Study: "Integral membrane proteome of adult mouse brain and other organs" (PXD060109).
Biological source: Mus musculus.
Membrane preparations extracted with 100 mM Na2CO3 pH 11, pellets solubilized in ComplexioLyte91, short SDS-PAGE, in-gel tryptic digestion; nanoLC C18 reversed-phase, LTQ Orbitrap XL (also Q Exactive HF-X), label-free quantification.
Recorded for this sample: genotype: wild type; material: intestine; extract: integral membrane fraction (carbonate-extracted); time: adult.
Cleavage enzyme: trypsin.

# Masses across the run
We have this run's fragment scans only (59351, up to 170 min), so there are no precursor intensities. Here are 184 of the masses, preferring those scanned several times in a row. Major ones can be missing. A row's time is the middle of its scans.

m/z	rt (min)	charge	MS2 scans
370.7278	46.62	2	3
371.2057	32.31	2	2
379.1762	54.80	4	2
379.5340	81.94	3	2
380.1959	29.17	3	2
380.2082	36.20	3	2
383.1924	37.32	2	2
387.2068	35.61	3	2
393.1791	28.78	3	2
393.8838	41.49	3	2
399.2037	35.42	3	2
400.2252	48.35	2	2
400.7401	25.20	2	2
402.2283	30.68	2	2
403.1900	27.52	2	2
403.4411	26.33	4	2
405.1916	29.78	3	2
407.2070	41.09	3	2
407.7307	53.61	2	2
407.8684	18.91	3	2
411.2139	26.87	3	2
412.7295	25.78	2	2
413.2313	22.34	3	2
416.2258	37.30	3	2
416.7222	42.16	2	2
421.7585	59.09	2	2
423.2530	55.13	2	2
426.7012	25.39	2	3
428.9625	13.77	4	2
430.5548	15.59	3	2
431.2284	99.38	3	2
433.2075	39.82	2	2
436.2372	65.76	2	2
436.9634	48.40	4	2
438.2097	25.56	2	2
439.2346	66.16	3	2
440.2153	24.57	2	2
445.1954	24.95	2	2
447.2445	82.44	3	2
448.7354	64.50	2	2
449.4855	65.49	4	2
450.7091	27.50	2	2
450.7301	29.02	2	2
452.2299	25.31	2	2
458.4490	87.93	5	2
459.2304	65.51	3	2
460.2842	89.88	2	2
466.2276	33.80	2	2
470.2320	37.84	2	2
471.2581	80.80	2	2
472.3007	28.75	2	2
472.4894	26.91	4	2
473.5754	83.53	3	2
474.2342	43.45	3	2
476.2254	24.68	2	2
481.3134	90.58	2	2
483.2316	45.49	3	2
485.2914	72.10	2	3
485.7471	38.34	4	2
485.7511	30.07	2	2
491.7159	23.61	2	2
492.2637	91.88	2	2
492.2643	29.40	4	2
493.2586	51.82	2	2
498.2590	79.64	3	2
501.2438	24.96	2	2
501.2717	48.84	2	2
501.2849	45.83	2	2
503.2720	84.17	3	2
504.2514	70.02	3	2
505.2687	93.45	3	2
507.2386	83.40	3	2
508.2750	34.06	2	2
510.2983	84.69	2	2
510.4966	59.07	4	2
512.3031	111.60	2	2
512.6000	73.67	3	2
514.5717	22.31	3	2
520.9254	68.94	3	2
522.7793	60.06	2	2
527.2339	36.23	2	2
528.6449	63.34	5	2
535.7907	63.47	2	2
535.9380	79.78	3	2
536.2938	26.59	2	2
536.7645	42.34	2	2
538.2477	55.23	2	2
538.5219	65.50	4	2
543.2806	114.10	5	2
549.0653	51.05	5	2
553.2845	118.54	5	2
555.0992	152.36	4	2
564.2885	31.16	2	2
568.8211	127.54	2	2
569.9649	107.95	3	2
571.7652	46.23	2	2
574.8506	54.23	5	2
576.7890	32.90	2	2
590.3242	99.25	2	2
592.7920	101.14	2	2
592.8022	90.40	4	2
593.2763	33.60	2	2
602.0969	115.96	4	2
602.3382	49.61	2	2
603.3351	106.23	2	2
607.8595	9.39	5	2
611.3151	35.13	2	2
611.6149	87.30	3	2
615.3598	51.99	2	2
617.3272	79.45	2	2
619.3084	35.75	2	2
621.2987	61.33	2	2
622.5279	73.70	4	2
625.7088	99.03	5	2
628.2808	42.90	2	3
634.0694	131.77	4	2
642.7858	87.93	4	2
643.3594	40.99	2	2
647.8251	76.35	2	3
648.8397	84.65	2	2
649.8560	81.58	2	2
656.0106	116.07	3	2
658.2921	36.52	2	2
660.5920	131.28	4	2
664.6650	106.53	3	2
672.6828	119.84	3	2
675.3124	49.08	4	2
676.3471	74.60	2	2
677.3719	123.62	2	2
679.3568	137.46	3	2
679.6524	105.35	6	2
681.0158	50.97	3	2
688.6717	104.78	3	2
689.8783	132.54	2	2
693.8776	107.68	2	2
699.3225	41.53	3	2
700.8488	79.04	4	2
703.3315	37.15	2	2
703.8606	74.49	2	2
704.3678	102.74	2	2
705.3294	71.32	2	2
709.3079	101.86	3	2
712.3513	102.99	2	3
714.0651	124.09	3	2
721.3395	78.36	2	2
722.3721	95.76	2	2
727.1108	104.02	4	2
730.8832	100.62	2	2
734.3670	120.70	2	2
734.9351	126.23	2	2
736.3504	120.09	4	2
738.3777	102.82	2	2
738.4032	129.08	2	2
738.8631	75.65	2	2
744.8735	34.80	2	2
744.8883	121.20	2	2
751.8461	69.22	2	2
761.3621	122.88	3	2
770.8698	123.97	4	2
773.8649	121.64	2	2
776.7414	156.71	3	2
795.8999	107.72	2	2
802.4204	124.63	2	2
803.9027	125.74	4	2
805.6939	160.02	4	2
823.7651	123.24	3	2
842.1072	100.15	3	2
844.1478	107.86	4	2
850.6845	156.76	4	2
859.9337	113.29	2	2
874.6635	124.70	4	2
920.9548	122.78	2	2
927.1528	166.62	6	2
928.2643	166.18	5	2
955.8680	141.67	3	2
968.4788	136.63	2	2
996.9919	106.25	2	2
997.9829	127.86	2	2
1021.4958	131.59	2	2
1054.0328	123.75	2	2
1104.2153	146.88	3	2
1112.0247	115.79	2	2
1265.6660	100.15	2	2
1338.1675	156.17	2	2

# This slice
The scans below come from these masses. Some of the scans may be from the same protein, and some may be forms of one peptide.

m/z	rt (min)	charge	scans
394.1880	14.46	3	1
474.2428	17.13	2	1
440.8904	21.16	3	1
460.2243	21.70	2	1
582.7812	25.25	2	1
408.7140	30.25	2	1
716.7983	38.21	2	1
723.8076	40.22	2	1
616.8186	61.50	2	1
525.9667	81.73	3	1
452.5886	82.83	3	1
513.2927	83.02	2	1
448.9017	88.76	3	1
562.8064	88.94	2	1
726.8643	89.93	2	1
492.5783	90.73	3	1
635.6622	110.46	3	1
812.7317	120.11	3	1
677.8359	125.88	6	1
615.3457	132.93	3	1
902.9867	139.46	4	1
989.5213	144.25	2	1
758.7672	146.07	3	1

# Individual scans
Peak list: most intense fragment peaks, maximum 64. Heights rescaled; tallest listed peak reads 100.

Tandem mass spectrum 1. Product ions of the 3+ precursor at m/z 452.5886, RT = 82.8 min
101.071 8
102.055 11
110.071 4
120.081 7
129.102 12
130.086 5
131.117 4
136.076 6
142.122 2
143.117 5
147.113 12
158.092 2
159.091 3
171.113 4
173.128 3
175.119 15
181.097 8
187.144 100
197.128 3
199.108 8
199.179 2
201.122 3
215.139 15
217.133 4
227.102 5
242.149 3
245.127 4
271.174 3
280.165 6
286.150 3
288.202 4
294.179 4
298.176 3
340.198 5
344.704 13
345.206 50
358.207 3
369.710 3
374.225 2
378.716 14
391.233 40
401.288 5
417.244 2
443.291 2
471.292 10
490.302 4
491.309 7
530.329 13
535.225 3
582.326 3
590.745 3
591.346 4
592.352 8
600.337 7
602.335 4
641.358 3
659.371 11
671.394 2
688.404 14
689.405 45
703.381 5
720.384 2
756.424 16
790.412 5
Labelled peaks: 175.119: y1; 288.202: y2; 401.288: y3; 530.329: y4; 659.371: y5; 756.424: y6; 378.716: y6 2+; 358.207: b4; 471.292: b5; 600.337: b6; 158.092: y1-NH3; 271.174: y2-NH3; 641.358: y5-H2O; 369.710: y6-H2O 2+; 120.081: b3-H2O 2+; 340.198: b4-H2O; 582.326: b6-H2O; 102.055: imm. E
Best candidate: KGATLEPEELLR [0.99]
Protein: Tapasin-related protein (Tapbpl, Q8VD31)
Apparently also in the isolation window: TLPTVPFK (2+), giving 147.113: y1; 215.139: b2; 294.179: y2; 391.233: y3; 490.302: y4; 591.346: y5; 688.404: y6

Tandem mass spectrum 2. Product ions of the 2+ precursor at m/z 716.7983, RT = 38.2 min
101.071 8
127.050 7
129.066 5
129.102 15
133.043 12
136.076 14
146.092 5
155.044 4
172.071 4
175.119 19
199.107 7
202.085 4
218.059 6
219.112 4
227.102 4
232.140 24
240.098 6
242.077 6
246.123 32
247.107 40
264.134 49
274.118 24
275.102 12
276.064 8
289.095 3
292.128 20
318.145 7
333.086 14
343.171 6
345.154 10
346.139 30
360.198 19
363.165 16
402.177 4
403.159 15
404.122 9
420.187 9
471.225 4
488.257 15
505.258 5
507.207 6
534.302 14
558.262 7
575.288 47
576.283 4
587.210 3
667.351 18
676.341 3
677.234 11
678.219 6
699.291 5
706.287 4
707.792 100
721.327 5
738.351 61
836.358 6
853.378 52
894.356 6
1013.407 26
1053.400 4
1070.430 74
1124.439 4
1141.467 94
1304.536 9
Labelled peaks: 175.119: y1; 232.140: y2; 360.198: y3; 488.257: y4; 575.288: y5; 738.351: y6; 853.378: y7; 1013.407: y8; 507.207: y8 2+; 1070.430: y9; 1141.467: y10; 1304.536: y11; 292.128: b2; 363.165: b3; 420.187: b4; 343.171: y3-NH3; 558.262: y5-NH3; 721.327: y6-NH3; 836.358: y7-NH3; 1053.400: y9-NH3; 1124.439: y10-NH3; 274.118: b2-H2O; 275.102: b2-NH3; 345.154: b3-H2O; 346.139: b3-NH3; 402.177: b4-H2O; 403.159: b4-NH3; 677.234: b6-H2O; 678.219: b6-NH3; 101.071: a1; 264.134: a2; 707.792: parent-H2O 2+; 129.066: internal AG; 218.059: internal GC(cam); 276.064: internal C(cam)D; 289.095: internal AGC(cam); 333.086: internal GC(cam)D; 404.122: internal AGC(cam)D; 133.043: imm. C(cam); 136.076: imm. Y
Best candidate: QYAGC(cam)DYSQQGR [0.99]
Protein: Protein YIPF5 (Yipf5, Q9EQQ2)

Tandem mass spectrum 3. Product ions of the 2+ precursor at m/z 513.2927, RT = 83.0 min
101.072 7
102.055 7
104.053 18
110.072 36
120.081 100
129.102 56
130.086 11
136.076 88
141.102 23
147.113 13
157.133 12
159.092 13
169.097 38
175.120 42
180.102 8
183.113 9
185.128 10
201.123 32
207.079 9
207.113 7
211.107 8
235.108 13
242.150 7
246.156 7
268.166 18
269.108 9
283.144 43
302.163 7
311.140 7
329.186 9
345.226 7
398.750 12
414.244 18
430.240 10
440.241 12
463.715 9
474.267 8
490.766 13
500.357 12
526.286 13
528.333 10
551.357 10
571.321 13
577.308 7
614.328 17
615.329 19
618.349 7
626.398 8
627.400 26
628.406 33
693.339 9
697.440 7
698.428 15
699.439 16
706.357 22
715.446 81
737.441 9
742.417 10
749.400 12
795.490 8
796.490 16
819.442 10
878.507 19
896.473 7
Labelled peaks: 175.120: y1; 500.357: y4; 715.446: y6; 878.507: y7; 311.140: b2; 697.440: y6-H2O; 698.428: y6-NH3; 283.144: a2; 101.072: imm. Q; 120.081: imm. F; 136.076: imm. Y
Best candidate: FYSQLIVR [0.99]
Protein: Dol-P-Man:Man(7)GlcNAc(2)-PP-Dol alpha-1,6-mannosyltransferase (Alg12, Q8VDB2)

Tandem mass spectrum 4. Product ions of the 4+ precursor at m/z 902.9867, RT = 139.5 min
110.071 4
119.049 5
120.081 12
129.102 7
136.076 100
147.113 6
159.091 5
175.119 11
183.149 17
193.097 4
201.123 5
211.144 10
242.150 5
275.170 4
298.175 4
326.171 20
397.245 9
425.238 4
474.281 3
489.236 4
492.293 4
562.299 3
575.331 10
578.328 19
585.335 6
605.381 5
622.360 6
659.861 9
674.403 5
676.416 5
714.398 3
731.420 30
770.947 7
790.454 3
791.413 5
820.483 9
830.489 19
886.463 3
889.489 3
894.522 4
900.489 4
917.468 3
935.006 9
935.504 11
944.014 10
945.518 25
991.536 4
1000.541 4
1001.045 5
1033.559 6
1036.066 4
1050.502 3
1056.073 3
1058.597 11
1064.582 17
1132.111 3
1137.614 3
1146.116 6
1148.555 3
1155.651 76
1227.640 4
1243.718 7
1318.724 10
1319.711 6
Labelled peaks: 175.119: y1; 474.281: y3; 575.331: y4; 674.403: y5; 731.420: y6; 830.489: y7; 945.518: y8; 1058.597: y9; 1155.651: y10; 578.328: y10 2+; 1318.724: y11; 659.861: y11 2+; 242.150: b2; 492.293: b4; 605.381: b5; 676.416: b6; 790.454: b7; 1243.718: b11; 622.360: b11 2+; 714.398: b13 2+; 770.947: b14 2+; 820.483: b15 2+; 900.489: b16 2+; 944.014: b17 2+; 1000.541: b18 2+; 1036.066: b19 2+; 1064.582: b20 2+; 1146.116: b21 2+; 1227.640: b22 2+; 935.006: b17-H2O 2+; 935.504: b17-NH3 2+; 991.536: b18-H2O 2+; 1056.073: b20-NH3 2+; 1137.614: b21-NH3 2+; 183.149: internal PL-CO; 201.123: internal SL; 211.144: internal PL; 298.175: internal LPS; 326.171: internal DPL; 397.245: internal PSLV; 425.238: internal PLDV; 489.236: internal YPLD; 110.071: imm. H; 136.076: imm. Y; 159.091: imm. W; 1001.045: b18 2+ isotope
Best candidate: IQLHLANKDPLPSLVC(cam)SIAGYYPLDVGVTWIR [0.99]
Protein: Tapasin-related protein (Tapbpl, Q8VD31)

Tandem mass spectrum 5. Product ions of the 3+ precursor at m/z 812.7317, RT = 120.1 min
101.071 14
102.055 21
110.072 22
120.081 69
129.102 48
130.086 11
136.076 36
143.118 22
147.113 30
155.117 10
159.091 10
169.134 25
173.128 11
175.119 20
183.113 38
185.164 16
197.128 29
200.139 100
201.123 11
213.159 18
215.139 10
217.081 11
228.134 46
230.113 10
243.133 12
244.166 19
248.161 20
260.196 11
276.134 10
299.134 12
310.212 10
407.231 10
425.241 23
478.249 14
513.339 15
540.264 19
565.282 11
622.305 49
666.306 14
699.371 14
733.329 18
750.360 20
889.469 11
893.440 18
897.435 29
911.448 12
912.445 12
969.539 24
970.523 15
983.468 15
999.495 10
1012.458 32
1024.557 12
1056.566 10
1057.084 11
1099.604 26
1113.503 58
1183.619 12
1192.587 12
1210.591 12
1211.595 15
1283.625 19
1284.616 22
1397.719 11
Labelled peaks: 147.113: y1; 248.161: y2; 478.249: y4; 565.282: y5; 622.305: y6; 750.360: y7; 897.435: y8; 1012.458: y9; 1113.503: y10; 1283.625: y12; 228.134: b2; 911.448: b9; 1210.591: b12; 129.102: y1-H2O; 130.086: y1-NH3; 733.329: y7-NH3; 407.231: b4-NH3; 893.440: b9-H2O; 1192.587: b12-H2O; 101.071: a1; 200.139: a2; 169.134: internal VP-CO; 173.128: internal SL-CO; 183.113: internal SL-H2O; 185.164: internal VL-CO; 197.128: internal VP; 201.123: internal SL; 213.159: internal VL; 215.139: internal IT; 217.081: internal TD; 243.133: internal LE; 276.134: internal FQ; 310.212: internal PVL; 425.241: internal PVLD; 540.264: internal PVLDD; 102.055: imm. E; 120.081: imm. F; 912.445: b9 isotope; 1211.595: b12 isotope
Best candidate: QVPVLDDGSLEGITDFQGSTETK [0.99]
Protein: Tapasin-related protein (Tapbpl, Q8VD31)

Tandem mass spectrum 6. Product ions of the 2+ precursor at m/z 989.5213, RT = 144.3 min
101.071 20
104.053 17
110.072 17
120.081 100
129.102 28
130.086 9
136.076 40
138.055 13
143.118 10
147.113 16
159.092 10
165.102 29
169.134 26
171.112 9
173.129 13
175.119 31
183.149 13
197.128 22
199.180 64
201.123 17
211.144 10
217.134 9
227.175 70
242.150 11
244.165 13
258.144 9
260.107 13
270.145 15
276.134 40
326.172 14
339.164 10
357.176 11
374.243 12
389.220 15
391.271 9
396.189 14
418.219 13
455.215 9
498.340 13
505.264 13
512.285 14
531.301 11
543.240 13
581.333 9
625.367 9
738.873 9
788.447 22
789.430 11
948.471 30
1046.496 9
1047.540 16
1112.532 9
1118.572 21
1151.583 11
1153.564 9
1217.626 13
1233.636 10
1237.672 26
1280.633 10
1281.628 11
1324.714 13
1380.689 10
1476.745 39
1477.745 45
Labelled peaks: 147.113: y1; 512.285: y4; 625.367: y5; 788.447: y6; 1151.583: y9; 1280.633: y10; 1476.745: y12; 738.873: y12 2+; 227.175: b2; 374.243: b3; 129.102: y1-H2O; 130.086: y1-NH3; 201.123: y2-NH3; 199.180: a2; 326.172: internal PVE; 389.220: internal IFQ; 455.215: internal PVEE; 101.071: imm. Q; 120.081: imm. F; 136.076: imm. Y; 1281.628: y10 isotope; 1477.745: y12 isotope
Best candidate: LIFQPVEESFYLFFAK [0.99]
Protein: Man(5)GlcNAc(2)-PP-dolichol translocation protein RFT1 (Rft1, Q8C3B8)

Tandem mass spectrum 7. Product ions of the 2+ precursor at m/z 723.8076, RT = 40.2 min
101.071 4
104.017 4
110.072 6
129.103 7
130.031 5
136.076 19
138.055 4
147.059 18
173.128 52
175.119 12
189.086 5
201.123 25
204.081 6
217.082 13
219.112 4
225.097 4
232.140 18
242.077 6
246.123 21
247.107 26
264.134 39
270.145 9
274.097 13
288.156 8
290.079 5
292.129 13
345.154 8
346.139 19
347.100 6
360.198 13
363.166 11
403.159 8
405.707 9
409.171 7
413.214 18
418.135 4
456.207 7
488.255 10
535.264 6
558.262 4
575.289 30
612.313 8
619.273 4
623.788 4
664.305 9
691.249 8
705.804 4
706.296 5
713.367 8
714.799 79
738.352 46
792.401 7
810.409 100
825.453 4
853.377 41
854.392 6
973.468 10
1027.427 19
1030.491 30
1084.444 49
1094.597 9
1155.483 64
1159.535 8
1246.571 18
Against scan 2, the neutral mass is about 14.02 Da heavier. Shared peaks include scan 2's b3, y1, y2, y3, y4, y5, y6 and y7. Moved by the same mass: that scan's y8 to 1027.427, y9 to 1084.444, y10 to 1155.483.
Labelled peaks: 175.119: y1; 232.140: y2; 360.198: y3; 488.255: y4; 575.289: y5; 738.352: y6; 853.377: y7; 1027.427: y8; 1084.444: y9; 1155.483: y10; 292.129: b2; 363.166: b3; 558.262: y5-NH3; 345.154: b3-H2O; 346.139: b3-NH3; 403.159: b4-NH3; 691.249: b6-H2O; 101.071: a1; 264.134: a2; 714.799: parent-H2O 2+; 290.079: internal C(pam)D; 347.100: internal GC(pam)D; 418.135: internal AGC(pam)D; 136.076: imm. Y
Best candidate: QYAGC(pam)DYSQQGR [0.90]
Protein: Protein YIPF5 (Yipf5, Q9EQQ2)

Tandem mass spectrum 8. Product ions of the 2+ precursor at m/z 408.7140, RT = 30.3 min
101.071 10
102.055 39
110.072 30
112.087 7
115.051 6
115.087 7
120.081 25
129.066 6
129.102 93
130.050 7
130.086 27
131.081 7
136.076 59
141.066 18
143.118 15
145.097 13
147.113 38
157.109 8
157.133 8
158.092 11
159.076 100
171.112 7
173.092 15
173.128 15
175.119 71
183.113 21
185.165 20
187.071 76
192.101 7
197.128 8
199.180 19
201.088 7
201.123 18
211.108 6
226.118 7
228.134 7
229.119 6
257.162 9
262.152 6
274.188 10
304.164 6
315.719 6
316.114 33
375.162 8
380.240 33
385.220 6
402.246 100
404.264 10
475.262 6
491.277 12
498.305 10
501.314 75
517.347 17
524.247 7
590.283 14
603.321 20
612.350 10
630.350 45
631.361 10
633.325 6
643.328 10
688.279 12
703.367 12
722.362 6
Labelled peaks: 175.119: y1; 274.188: y2; 402.246: y4; 501.314: y5; 187.071: b2; 316.114: b3; 157.109: y1-H2O; 158.092: y1-NH3; 257.162: y2-NH3; 385.220: y4-NH3; 612.350: y6-H2O; 159.076: a2; 101.071: internal GA-CO; 129.066: internal GA; 143.118: internal AV-CO; 171.112: internal AV; 173.092: internal AE-CO; 201.088: internal AE; 201.123: internal EV-CO; 211.108: internal EV-H2O; 228.134: internal VGA; 229.119: internal EV; 102.055: imm. E; 112.087: imm. R-NH3
Best candidate: DAEVGAVR [0.99]
Protein: Tapasin-related protein (Tapbpl, Q8VD31)

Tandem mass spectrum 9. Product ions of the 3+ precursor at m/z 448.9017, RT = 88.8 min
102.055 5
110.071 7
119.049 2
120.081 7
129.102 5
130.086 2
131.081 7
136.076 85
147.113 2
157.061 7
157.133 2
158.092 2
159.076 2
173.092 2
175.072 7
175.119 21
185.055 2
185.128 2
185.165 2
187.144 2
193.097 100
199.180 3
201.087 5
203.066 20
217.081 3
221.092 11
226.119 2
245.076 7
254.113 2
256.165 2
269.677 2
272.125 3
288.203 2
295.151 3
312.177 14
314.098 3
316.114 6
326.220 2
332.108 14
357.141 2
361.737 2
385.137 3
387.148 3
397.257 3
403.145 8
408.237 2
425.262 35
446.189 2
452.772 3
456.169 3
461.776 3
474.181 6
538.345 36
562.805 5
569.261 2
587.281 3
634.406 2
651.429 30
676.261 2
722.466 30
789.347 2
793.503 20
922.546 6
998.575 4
Labelled peaks: 175.119: y1; 312.177: y2; 425.262: y3; 538.345: y4; 269.677: y4 2+; 651.429: y5; 326.220: y5 2+; 722.466: y6; 361.737: y6 2+; 793.503: y7; 397.257: y7 2+; 922.546: y8; 461.776: y8 2+; 562.805: y10 2+; 221.092: b2; 158.092: y1-NH3; 295.151: y2-NH3; 408.237: y3-NH3; 634.406: y5-NH3; 452.772: y8-H2O 2+; 676.261: b7-H2O; 789.347: b8-H2O; 193.097: a2; 157.133: internal AL-CO; 173.092: internal EA-CO; 175.072: internal SD-CO; 185.055: internal SD-H2O; 185.128: internal AL; 201.087: internal EA; 203.066: internal SD; 217.081: internal DE-CO; 245.076: internal DE; 254.113: internal EAA-H2O; 256.165: internal AAL; 272.125: internal EAA; 314.098: internal SDE-H2O; 316.114: internal DEA; 332.108: internal SDE; 387.148: internal DEAA; 403.145: internal SDEA; 102.055: imm. E; 110.071: imm. H; 136.076: imm. Y
Best candidate: GYSDEAALILHR [0.99]
Protein: Alpha-mannosidase 2 (Man2a1, P27046)

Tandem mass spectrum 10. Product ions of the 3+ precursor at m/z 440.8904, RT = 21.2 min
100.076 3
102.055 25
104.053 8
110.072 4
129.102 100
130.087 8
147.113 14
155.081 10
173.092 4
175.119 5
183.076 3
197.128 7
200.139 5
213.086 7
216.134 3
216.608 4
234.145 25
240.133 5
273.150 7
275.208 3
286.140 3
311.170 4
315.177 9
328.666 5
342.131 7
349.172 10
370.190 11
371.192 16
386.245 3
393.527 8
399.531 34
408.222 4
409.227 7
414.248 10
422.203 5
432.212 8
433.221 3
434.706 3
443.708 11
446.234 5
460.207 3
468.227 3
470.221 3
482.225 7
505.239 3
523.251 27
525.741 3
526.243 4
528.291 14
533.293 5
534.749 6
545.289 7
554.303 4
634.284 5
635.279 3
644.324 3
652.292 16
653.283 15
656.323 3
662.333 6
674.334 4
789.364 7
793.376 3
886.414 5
Labelled peaks: 147.113: y1; 275.208: y2; 533.293: y4; 662.333: y5; 793.376: y6; 315.177: b3; 414.248: b4; 528.291: b5; 129.102: y1-H2O; 130.087: y1-NH3; 644.324: y5-H2O; 102.055: imm. E; 104.053: imm. M
Best candidate: RSAVNMEEEKK [0.90]
Protein: Alpha-mannosidase 2 (Man2a1, P27046)

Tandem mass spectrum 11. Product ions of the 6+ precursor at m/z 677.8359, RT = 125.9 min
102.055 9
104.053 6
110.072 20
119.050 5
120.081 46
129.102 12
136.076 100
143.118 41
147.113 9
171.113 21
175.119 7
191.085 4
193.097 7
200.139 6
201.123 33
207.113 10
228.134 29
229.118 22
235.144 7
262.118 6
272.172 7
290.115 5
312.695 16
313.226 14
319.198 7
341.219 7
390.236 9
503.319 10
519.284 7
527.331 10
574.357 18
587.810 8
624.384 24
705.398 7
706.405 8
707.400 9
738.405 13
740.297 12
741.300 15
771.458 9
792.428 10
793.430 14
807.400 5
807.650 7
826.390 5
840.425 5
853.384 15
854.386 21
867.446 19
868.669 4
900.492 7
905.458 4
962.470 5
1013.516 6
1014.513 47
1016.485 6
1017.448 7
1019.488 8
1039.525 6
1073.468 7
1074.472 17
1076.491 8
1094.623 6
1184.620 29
Labelled peaks: 175.119: y1; 272.172: y2; 527.331: y5; 624.384: y6; 312.695: y6 2+; 771.458: y7; 900.492: y8; 519.284: y9 2+; 587.810: y10 2+; 962.470: y16 2+; 229.118: b2; 201.123: a2; 102.055: imm. E; 110.072: imm. H; 120.081: imm. F; 136.076: imm. Y
Best candidate: VEESFNLQATHDLLYHQLDIDKYDHHEFPGVVPR [0.90]
Protein: Dol-P-Man:Man(7)GlcNAc(2)-PP-Dol alpha-1,6-mannosyltransferase (Alg12, Q8VDB2)

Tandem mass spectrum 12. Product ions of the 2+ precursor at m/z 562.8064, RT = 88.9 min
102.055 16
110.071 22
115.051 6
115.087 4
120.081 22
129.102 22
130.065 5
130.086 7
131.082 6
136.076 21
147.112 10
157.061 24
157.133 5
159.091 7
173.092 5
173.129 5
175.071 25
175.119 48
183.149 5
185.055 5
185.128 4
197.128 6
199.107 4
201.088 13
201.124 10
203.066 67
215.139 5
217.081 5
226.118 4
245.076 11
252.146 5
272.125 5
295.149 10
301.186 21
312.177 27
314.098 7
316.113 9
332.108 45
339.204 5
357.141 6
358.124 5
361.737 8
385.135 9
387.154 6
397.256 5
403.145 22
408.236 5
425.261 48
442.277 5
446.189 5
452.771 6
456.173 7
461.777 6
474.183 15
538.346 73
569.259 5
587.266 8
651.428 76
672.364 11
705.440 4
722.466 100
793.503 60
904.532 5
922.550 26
Relative to scan 9, this peptide measures about 220.09 Da lighter. The peaks in common include scan 9's y4, y5, y6, y6 2+, y7, y7 2+, y8 and y8 2+.
Labelled peaks: 175.119: y1; 312.177: y2; 425.261: y3; 538.346: y4; 651.428: y5; 722.466: y6; 361.737: y6 2+; 793.503: y7; 397.256: y7 2+; 922.550: y8; 461.777: y8 2+; 203.066: b2; 332.108: b3; 403.145: b4; 474.183: b5; 587.266: b6; 295.149: y2-NH3; 408.236: y3-NH3; 705.440: y6-NH3; 904.532: y8-H2O; 452.771: y8-H2O 2+; 185.055: b2-H2O; 314.098: b3-H2O; 385.135: b4-H2O; 456.173: b5-H2O; 569.259: b6-H2O; 175.071: a2; 446.189: a5; 157.133: internal AL-CO; 173.092: internal EA-CO; 185.128: internal AL; 201.088: internal EA; 217.081: internal DE-CO; 245.076: internal DE; 272.125: internal EAA; 316.113: internal DEA; 387.154: internal DEAA; 102.055: imm. E; 110.071: imm. H
Best candidate: SDEAALILHR [0.99]
Protein: Alpha-mannosidase 2 (Man2a1, P27046)

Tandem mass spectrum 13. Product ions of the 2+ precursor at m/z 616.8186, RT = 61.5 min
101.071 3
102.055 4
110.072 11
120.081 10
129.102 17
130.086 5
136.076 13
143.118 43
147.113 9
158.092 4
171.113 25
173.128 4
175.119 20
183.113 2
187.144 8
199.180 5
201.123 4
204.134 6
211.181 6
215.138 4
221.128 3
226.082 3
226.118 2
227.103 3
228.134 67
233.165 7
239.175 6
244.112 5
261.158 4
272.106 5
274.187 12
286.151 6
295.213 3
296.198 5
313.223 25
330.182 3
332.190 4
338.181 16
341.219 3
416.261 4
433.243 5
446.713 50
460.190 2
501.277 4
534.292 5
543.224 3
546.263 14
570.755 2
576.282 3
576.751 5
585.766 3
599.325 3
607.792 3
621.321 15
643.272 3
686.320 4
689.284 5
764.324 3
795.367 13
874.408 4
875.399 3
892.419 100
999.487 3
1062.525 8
Labelled peaks: 147.113: y1; 204.134: y2; 332.190: y3; 433.243: y4; 534.292: y5; 621.321: y6; 795.367: y7; 892.419: y8; 446.713: y8 2+; 1062.525: y10; 171.113: b2; 228.134: b3; 341.219: b4; 129.102: y1-H2O; 130.086: y1-NH3; 874.408: y8-H2O; 875.399: y8-NH3; 143.118: a2; 313.223: a4; 244.112: internal PC(pam)-CO; 272.106: internal PC(pam); 101.071: imm. Q
Best candidate: GIGLPC(pam)STTQGK [0.90]
Protein: Alpha-mannosidase 2 (Man2a1, P27046)

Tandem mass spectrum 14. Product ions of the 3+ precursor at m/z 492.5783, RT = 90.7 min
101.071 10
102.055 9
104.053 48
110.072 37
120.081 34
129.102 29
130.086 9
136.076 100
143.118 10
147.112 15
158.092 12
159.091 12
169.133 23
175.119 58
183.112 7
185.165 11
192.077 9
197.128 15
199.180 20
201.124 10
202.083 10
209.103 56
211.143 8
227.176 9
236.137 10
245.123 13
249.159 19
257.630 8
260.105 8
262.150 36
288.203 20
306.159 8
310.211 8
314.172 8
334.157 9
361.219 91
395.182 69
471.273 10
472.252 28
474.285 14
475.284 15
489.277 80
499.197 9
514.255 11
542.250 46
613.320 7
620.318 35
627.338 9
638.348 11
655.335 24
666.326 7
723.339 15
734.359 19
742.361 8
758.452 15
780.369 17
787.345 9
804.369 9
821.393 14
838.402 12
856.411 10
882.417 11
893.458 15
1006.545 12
Labelled peaks: 175.119: y1; 262.150: y2; 361.219: y3; 489.277: y4; 620.318: y5; 734.359: y6; 821.393: y7; 209.103: b2; 395.182: b3; 542.250: b4; 655.335: b5; 742.361: b6; 856.411: b7; 158.092: y1-NH3; 245.123: y2-NH3; 472.252: y4-NH3; 236.137: y4-H2O 2+; 804.369: y7-NH3; 838.402: b7-H2O; 514.255: a4; 627.338: a5; 183.112: internal IS-H2O; 201.124: internal IS; 202.083: internal SN; 260.105: internal MQ; 306.159: internal WF-CO; 334.157: internal WF; 101.071: imm. Q; 104.053: imm. M; 110.072: imm. H; 120.081: imm. F; 159.091: imm. W
Best candidate: AHWFISNMQVSR [0.99]
Protein: Tapasin-related protein (Tapbpl, Q8VD31)

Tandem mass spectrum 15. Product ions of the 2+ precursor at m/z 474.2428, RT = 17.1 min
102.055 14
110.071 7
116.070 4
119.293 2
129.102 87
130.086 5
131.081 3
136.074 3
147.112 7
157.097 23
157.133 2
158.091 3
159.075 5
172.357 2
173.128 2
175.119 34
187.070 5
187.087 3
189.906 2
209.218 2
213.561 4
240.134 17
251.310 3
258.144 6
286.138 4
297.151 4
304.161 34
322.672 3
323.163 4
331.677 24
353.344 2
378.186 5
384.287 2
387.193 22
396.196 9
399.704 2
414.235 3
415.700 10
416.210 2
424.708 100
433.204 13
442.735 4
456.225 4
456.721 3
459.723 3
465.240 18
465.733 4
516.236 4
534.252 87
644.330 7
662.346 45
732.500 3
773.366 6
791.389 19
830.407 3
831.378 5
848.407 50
Labelled peaks: 175.119: y1; 304.161: y2; 433.204: y3; 534.252: y4; 662.346: y5; 331.677: y5 2+; 791.389: y6; 396.196: y6 2+; 848.407: y7; 424.708: y7 2+; 157.097: b2; 286.138: b3; 414.235: b4; 258.144: b5 2+; 644.330: b6; 773.366: b7; 158.091: y1-NH3; 516.236: y4-H2O; 323.163: y5-NH3 2+; 830.407: y7-H2O; 831.378: y7-NH3; 415.700: y7-H2O 2+; 378.186: b7-H2O 2+; 129.102: a2; 465.240: parent-H2O 2+; 465.733: parent-NH3 2+; 159.075: internal GE-CO; 187.070: internal GE; 416.210: internal GEKT; 102.055: imm. E
Best candidate: VGEKTEER [0.99]
Protein: Lamina-associated polypeptide 2, isoforms beta/delta/epsilon/gamma (Tmpo, Q61029)

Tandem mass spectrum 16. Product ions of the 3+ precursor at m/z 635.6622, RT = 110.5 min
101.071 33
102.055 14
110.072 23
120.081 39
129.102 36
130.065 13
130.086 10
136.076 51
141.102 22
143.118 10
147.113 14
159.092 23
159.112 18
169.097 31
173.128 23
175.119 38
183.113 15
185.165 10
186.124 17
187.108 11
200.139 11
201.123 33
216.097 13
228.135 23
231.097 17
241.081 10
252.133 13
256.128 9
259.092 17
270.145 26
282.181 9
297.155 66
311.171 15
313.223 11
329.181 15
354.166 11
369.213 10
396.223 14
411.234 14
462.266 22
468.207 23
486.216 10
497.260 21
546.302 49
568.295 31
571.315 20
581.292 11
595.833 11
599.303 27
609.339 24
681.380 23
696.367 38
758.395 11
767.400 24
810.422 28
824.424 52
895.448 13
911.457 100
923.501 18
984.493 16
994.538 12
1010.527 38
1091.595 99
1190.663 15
Labelled peaks: 175.119: y1; 462.266: y4; 609.339: y5; 824.424: y8; 911.457: y9; 1010.527: y10; 259.092: b2; 486.216: b5; 599.303: b6; 767.400: b8; 895.448: b9; 758.395: y16-H2O 2+; 241.081: b2-H2O; 354.166: b3-H2O; 468.207: b5-H2O; 581.292: b6-H2O; 102.055: a1; 231.097: a2; 216.097: internal SGA; 228.135: internal LGG; 282.181: internal IPA; 297.155: internal PAQ; 396.223: internal PAQV; 101.071: imm. Q; 120.081: imm. F
Best candidate: EELGGIPAQVSGASFSSLR [0.99]
Protein: Tapasin-related protein (Tapbpl, Q8VD31)

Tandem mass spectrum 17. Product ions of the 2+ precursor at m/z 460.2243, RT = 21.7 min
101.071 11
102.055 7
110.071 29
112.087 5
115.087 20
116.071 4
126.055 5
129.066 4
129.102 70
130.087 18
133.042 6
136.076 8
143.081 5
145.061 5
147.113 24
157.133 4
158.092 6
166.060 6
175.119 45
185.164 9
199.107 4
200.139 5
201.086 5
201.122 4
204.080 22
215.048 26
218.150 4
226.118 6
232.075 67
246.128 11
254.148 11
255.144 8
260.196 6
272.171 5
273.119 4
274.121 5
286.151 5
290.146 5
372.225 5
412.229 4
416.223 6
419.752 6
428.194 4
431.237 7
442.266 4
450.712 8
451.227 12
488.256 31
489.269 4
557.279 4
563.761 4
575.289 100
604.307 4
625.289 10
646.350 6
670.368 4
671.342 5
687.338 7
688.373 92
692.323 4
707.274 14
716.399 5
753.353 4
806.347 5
Labelled peaks: 175.119: y1; 431.237: y4; 488.256: y5; 575.289: y6; 688.373: y7; 232.075: b2; 158.092: y1-NH3; 286.151: y2-NH3; 557.279: y6-H2O; 670.368: y7-H2O; 671.342: y7-NH3; 204.080: a2; 129.066: internal GA; 145.061: internal SG; 201.122: internal LS; 246.128: internal C(cam)L-CO; 273.119: internal SGGA; 274.121: internal C(cam)L; 101.071: imm. Q; 112.087: imm. R-NH3; 133.042: imm. C(cam)
Best candidate: AC(cam)LSGGAQR [0.99]
Protein: Man(5)GlcNAc(2)-PP-dolichol translocation protein RFT1 (Rft1, Q8C3B8)

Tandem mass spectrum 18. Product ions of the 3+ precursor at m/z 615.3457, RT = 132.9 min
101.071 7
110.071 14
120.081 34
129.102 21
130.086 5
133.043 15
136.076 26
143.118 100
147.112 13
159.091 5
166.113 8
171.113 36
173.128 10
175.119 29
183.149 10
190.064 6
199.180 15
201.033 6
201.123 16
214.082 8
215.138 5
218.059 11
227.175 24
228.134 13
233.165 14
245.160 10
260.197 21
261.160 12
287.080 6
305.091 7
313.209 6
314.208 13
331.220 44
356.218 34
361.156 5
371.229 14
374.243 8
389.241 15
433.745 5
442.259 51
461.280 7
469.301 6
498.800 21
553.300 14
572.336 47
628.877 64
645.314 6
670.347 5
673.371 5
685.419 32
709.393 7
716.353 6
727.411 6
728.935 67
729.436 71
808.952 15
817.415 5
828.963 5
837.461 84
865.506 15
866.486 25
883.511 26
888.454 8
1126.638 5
Labelled peaks: 175.119: y1; 331.220: y2; 166.113: y2 2+; 673.371: y6; 883.511: y8; 442.259: y8 2+; 498.800: y9 2+; 572.336: y10 2+; 628.877: y11 2+; 685.419: y12 2+; 728.935: y13 2+; 808.952: y14 2+; 837.461: y15 2+; 171.113: b2; 228.134: b3; 313.209: y2-H2O; 865.506: y8-H2O; 866.486: y8-NH3; 433.745: y8-NH3 2+; 1126.638: y10-NH3; 143.118: a2; 173.128: internal SL-CO; 190.064: internal GC(cam)-CO; 199.180: internal LL-CO; 201.123: internal SL; 218.059: internal GC(cam); 227.175: internal LL; 233.165: internal LF-CO; 261.160: internal LF; 287.080: internal GC(cam)S-H2O; 305.091: internal GC(cam)S; 314.208: internal SLL; 361.156: internal C(cam)SL; 374.243: internal LLF; 553.300: internal PLGAVD; 120.081: imm. F; 133.043: imm. C(cam); 729.436: y13 2+ isotope
Best candidate: GLGC(cam)SLLFIPLGAVDRR [0.99]
Protein: Dol-P-Man:Man(7)GlcNAc(2)-PP-Dol alpha-1,6-mannosyltransferase (Alg12, Q8VDB2)

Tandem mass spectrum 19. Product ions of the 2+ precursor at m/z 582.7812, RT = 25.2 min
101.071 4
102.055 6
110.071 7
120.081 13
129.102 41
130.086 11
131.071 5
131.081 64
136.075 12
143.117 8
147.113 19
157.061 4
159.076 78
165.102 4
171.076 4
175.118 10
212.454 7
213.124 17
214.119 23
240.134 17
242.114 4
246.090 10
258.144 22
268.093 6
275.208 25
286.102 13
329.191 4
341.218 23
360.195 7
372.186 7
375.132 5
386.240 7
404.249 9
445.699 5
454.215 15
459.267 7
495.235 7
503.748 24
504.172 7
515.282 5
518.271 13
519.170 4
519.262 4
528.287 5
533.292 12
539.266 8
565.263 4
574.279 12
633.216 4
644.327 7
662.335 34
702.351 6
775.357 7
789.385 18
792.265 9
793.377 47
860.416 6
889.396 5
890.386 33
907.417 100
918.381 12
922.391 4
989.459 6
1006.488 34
Compared with scan 10, the neutral mass is about 156.10 Da lighter. Shared peaks include that scan's y1, y2, y4, y5 and y6. Shifted by that mass: that scan's b3 to 159.076 (b2 here), b4 to 258.144 (b3 here), b5 to 372.186 (b4 here).
Labelled peaks: 147.113: y1; 275.208: y2; 404.249: y3; 533.292: y4; 662.335: y5; 793.377: y6; 907.417: y7; 454.215: y7 2+; 1006.488: y8; 503.748: y8 2+; 539.266: y9 2+; 159.076: b2; 258.144: b3; 372.186: b4; 129.102: y1-H2O; 130.086: y1-NH3; 386.240: y3-H2O; 515.282: y4-H2O; 644.327: y5-H2O; 890.386: y7-NH3; 445.699: y7-NH3 2+; 989.459: y8-NH3; 495.235: y8-NH3 2+; 240.134: b3-H2O; 131.081: a2; 214.119: internal VN; 246.090: internal NM; 375.132: internal NME; 504.172: internal NMEE; 102.055: imm. E
Best candidate: SAVNMEEEKK [0.99]
Protein: Alpha-mannosidase 2 (Man2a1, P27046)

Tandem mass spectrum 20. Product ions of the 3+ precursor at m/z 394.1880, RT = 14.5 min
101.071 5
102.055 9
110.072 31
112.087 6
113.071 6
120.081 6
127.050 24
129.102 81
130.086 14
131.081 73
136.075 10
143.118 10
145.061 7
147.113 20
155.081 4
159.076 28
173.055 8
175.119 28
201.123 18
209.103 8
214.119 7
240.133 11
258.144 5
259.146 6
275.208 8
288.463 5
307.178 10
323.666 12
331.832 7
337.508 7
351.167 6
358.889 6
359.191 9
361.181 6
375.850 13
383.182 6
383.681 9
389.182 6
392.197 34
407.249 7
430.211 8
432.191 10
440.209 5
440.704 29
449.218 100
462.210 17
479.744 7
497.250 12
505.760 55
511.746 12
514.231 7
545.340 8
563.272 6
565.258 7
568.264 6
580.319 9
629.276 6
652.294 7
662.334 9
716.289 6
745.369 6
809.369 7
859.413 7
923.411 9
Against scan 19, the neutral mass is about 15.99 Da heavier. The peaks in common include scan 19's b2, b3, y1, y2 and y5. Shifted by that mass, divided by the ion's charge: that scan's y6 to 809.369, y7 to 923.411, y7 2+ to 462.210, y8 2+ to 511.746.
Labelled peaks: 147.113: y1; 275.208: y2; 662.334: y5; 809.369: y6; 923.411: y7; 462.210: y7 2+; 511.746: y8 2+; 159.076: b2; 258.144: b3; 129.102: y1-H2O; 130.086: y1-NH3; 745.369: y6-CH4SO; 859.413: y7-CH4SO; 430.211: y7-CH4SO 2+; 479.744: y8-CH4SO 2+; 240.133: b3-H2O; 131.081: a2; 432.191: internal AVNM(ox); 102.055: imm. E
Best candidate: SAVNM(ox)EEEKK [0.99]
Protein: Alpha-mannosidase 2 (Man2a1, P27046)

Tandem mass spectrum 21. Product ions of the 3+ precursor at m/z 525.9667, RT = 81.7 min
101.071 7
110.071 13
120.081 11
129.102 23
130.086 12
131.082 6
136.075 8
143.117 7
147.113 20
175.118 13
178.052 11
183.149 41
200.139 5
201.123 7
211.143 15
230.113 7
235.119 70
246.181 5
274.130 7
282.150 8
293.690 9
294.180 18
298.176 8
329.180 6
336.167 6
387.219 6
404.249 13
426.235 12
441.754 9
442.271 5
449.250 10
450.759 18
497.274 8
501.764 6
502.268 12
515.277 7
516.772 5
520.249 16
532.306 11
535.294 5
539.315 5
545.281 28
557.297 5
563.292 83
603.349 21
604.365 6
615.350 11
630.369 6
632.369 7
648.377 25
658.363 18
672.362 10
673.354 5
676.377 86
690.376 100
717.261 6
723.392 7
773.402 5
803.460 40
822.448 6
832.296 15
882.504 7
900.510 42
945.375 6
Labelled peaks: 147.113: y1; 246.181: y2; 404.249: y4; 532.306: y5; 603.349: y6; 690.376: y7; 803.460: y8; 900.510: y9; 450.759: y9 2+; 235.119: b2; 336.167: b3; 449.250: b4; 563.292: b5; 282.150: b5 2+; 676.377: b6; 387.219: b7 2+; 129.102: y1-H2O; 130.086: y1-NH3; 515.277: y5-NH3; 672.362: y7-H2O; 673.354: y7-NH3; 882.504: y9-H2O; 441.754: y9-H2O 2+; 545.281: b5-H2O; 658.363: b6-H2O; 535.294: a5; 648.377: a6; 183.149: internal LP-CO; 201.123: internal LS; 211.143: internal LP; 298.176: internal PLS; 329.180: internal TLN; 426.235: internal PTLN; 497.274: internal PLSAQ; 539.315: internal PTLNL; 101.071: imm. Q; 110.071: imm. H
Best candidate: HPTLNLPLSAQGTVK [0.99]
Protein: Tapasin-related protein (Tapbpl, Q8VD31)

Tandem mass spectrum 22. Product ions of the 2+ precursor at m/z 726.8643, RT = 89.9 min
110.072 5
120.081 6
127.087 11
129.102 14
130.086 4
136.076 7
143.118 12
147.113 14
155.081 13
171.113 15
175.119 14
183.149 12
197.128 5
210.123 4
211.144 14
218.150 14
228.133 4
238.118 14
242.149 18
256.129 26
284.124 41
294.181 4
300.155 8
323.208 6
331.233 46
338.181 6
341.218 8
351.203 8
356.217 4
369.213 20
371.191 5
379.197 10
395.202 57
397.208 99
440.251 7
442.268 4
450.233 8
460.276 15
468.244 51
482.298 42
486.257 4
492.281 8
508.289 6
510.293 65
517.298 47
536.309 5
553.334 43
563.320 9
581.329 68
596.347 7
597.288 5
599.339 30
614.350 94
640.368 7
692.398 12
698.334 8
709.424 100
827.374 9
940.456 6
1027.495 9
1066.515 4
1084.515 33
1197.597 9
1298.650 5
Labelled peaks: 147.113: y1; 597.288: y5; 698.334: y6; 827.374: y7; 940.456: y8; 1027.495: y9; 1084.515: y10; 1197.597: y11; 1298.650: y12; 155.081: b2; 256.129: b3; 369.213: b4; 129.102: y1-H2O; 130.086: y1-NH3; 238.118: b3-H2O; 351.203: b4-H2O; 127.087: a2; 228.133: a3; 341.218: a4; 120.081: imm. F
Best candidate: GPTLGSIETSDFTK [0.98]
Protein: Ubiquitin-conjugating enzyme E2 J2 (Ube2j2, Q6P073)

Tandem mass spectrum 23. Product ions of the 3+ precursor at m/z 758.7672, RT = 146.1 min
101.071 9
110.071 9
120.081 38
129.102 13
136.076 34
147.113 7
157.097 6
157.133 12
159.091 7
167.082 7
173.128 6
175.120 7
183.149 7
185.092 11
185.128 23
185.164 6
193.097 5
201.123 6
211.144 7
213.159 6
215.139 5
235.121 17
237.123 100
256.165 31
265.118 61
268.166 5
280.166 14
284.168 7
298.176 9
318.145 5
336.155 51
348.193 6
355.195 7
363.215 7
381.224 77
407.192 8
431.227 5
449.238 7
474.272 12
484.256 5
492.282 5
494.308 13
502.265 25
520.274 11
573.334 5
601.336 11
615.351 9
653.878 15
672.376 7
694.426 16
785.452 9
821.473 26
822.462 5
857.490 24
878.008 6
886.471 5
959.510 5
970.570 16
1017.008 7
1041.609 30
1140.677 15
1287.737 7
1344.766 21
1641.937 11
Labelled peaks: 147.113: y1; 284.168: y2; 381.224: y3; 494.308: y4; 694.426: y6; 857.490: y7; 970.570: y8; 1041.609: y9; 1140.677: y10; 1287.737: y11; 1344.766: y12; 1641.937: y15; 821.473: y15 2+; 878.008: y16 2+; 265.118: b2; 336.155: b3; 449.238: b4; 520.274: b5; 129.102: y1-H2O; 363.215: y3-H2O; 318.145: b3-H2O; 431.227: b4-H2O; 502.265: b5-H2O; 615.351: b6-H2O; 237.123: a2; 492.282: a5; 157.097: internal PS-CO; 157.133: internal AL-CO; 167.082: internal PS-H2O; 173.128: internal SL-CO; 183.149: internal LP-CO; 185.092: internal PS; 185.128: internal AL; 201.123: internal SL; 211.144: internal LP; 235.121: internal PH; 256.165: internal ALA; 280.166: internal LPS-H2O; 298.176: internal LPS; 348.193: internal YAL; 355.195: internal PSLG; 601.336: internal PSLGFV; 110.071: imm. H; 120.081: imm. F; 136.076: imm. Y
Best candidate: TYALALPSLGFVALYSLLPHK [0.99]
Protein: Dol-P-Man:Man(7)GlcNAc(2)-PP-Dol alpha-1,6-mannosyltransferase (Alg12, Q8VDB2)

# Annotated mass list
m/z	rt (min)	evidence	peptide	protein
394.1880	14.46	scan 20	SAVNM(ox)EEEKK	Man2a1
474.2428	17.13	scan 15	VGEKTEER	Tmpo
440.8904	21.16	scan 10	RSAVNMEEEKK	Man2a1
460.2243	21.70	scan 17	AC(cam)LSGGAQR	Rft1
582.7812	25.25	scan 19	SAVNMEEEKK	Man2a1
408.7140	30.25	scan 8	DAEVGAVR	Tapbpl
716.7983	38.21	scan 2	QYAGC(cam)DYSQQGR	Yipf5
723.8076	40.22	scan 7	QYAGC(pam)DYSQQGR	Yipf5
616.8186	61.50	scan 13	GIGLPC(pam)STTQGK	Man2a1
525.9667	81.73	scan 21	HPTLNLPLSAQGTVK	Tapbpl
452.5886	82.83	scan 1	KGATLEPEELLR	Tapbpl
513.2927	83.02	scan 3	FYSQLIVR	Alg12
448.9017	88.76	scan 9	GYSDEAALILHR	Man2a1
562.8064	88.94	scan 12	SDEAALILHR	Man2a1
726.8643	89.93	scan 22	GPTLGSIETSDFTK	Ube2j2
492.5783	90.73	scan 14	AHWFISNMQVSR	Tapbpl
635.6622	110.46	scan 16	EELGGIPAQVSGASFSSLR	Tapbpl
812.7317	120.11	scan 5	QVPVLDDGSLEGITDFQGSTETK	Tapbpl
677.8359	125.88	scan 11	VEESFNLQATHDLLYHQLDIDKYDHHEFPGVVPR	Alg12
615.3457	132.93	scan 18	GLGC(cam)SLLFIPLGAVDRR	Alg12
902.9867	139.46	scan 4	IQLHLANKDPLPSLVC(cam)SIAGYYPLDVGVTWIR	Tapbpl
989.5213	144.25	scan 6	LIFQPVEESFYLFFAK	Rft1
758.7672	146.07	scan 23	TYALALPSLGFVALYSLLPHK	Alg12

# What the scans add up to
- Scans 1, 4, 5, 8, 14, 16 and 21: 7 peptides of Tapasin-related protein (Tapbpl, Q8VD31). These scans cover residues 70-92, 144-155, 169-191, 256-267 and 311-361 of its 451 residues.
- Scans 3, 11, 18 and 23: 4 peptides of Dol-P-Man:Man(7)GlcNAc(2)-PP-Dol alpha-1,6-mannosyltransferase (Alg12, Q8VDB2). These scans cover residues 34-67, 94-101 and 272-309 of its 486 residues.
- Scans 6 and 17: 2 peptides of Man(5)GlcNAc(2)-PP-dolichol translocation protein RFT1 (Rft1, Q8C3B8). These scans cover residues 69-77 and 291-306 of its 541 residues.
- Scans 9, 10, 12, 13, 19 and 20: 5 peptides of Alpha-mannosidase 2 (Man2a1, P27046). These scans cover residues 988-998, 1065-1076 and 1087-1098 of its 1150 residues.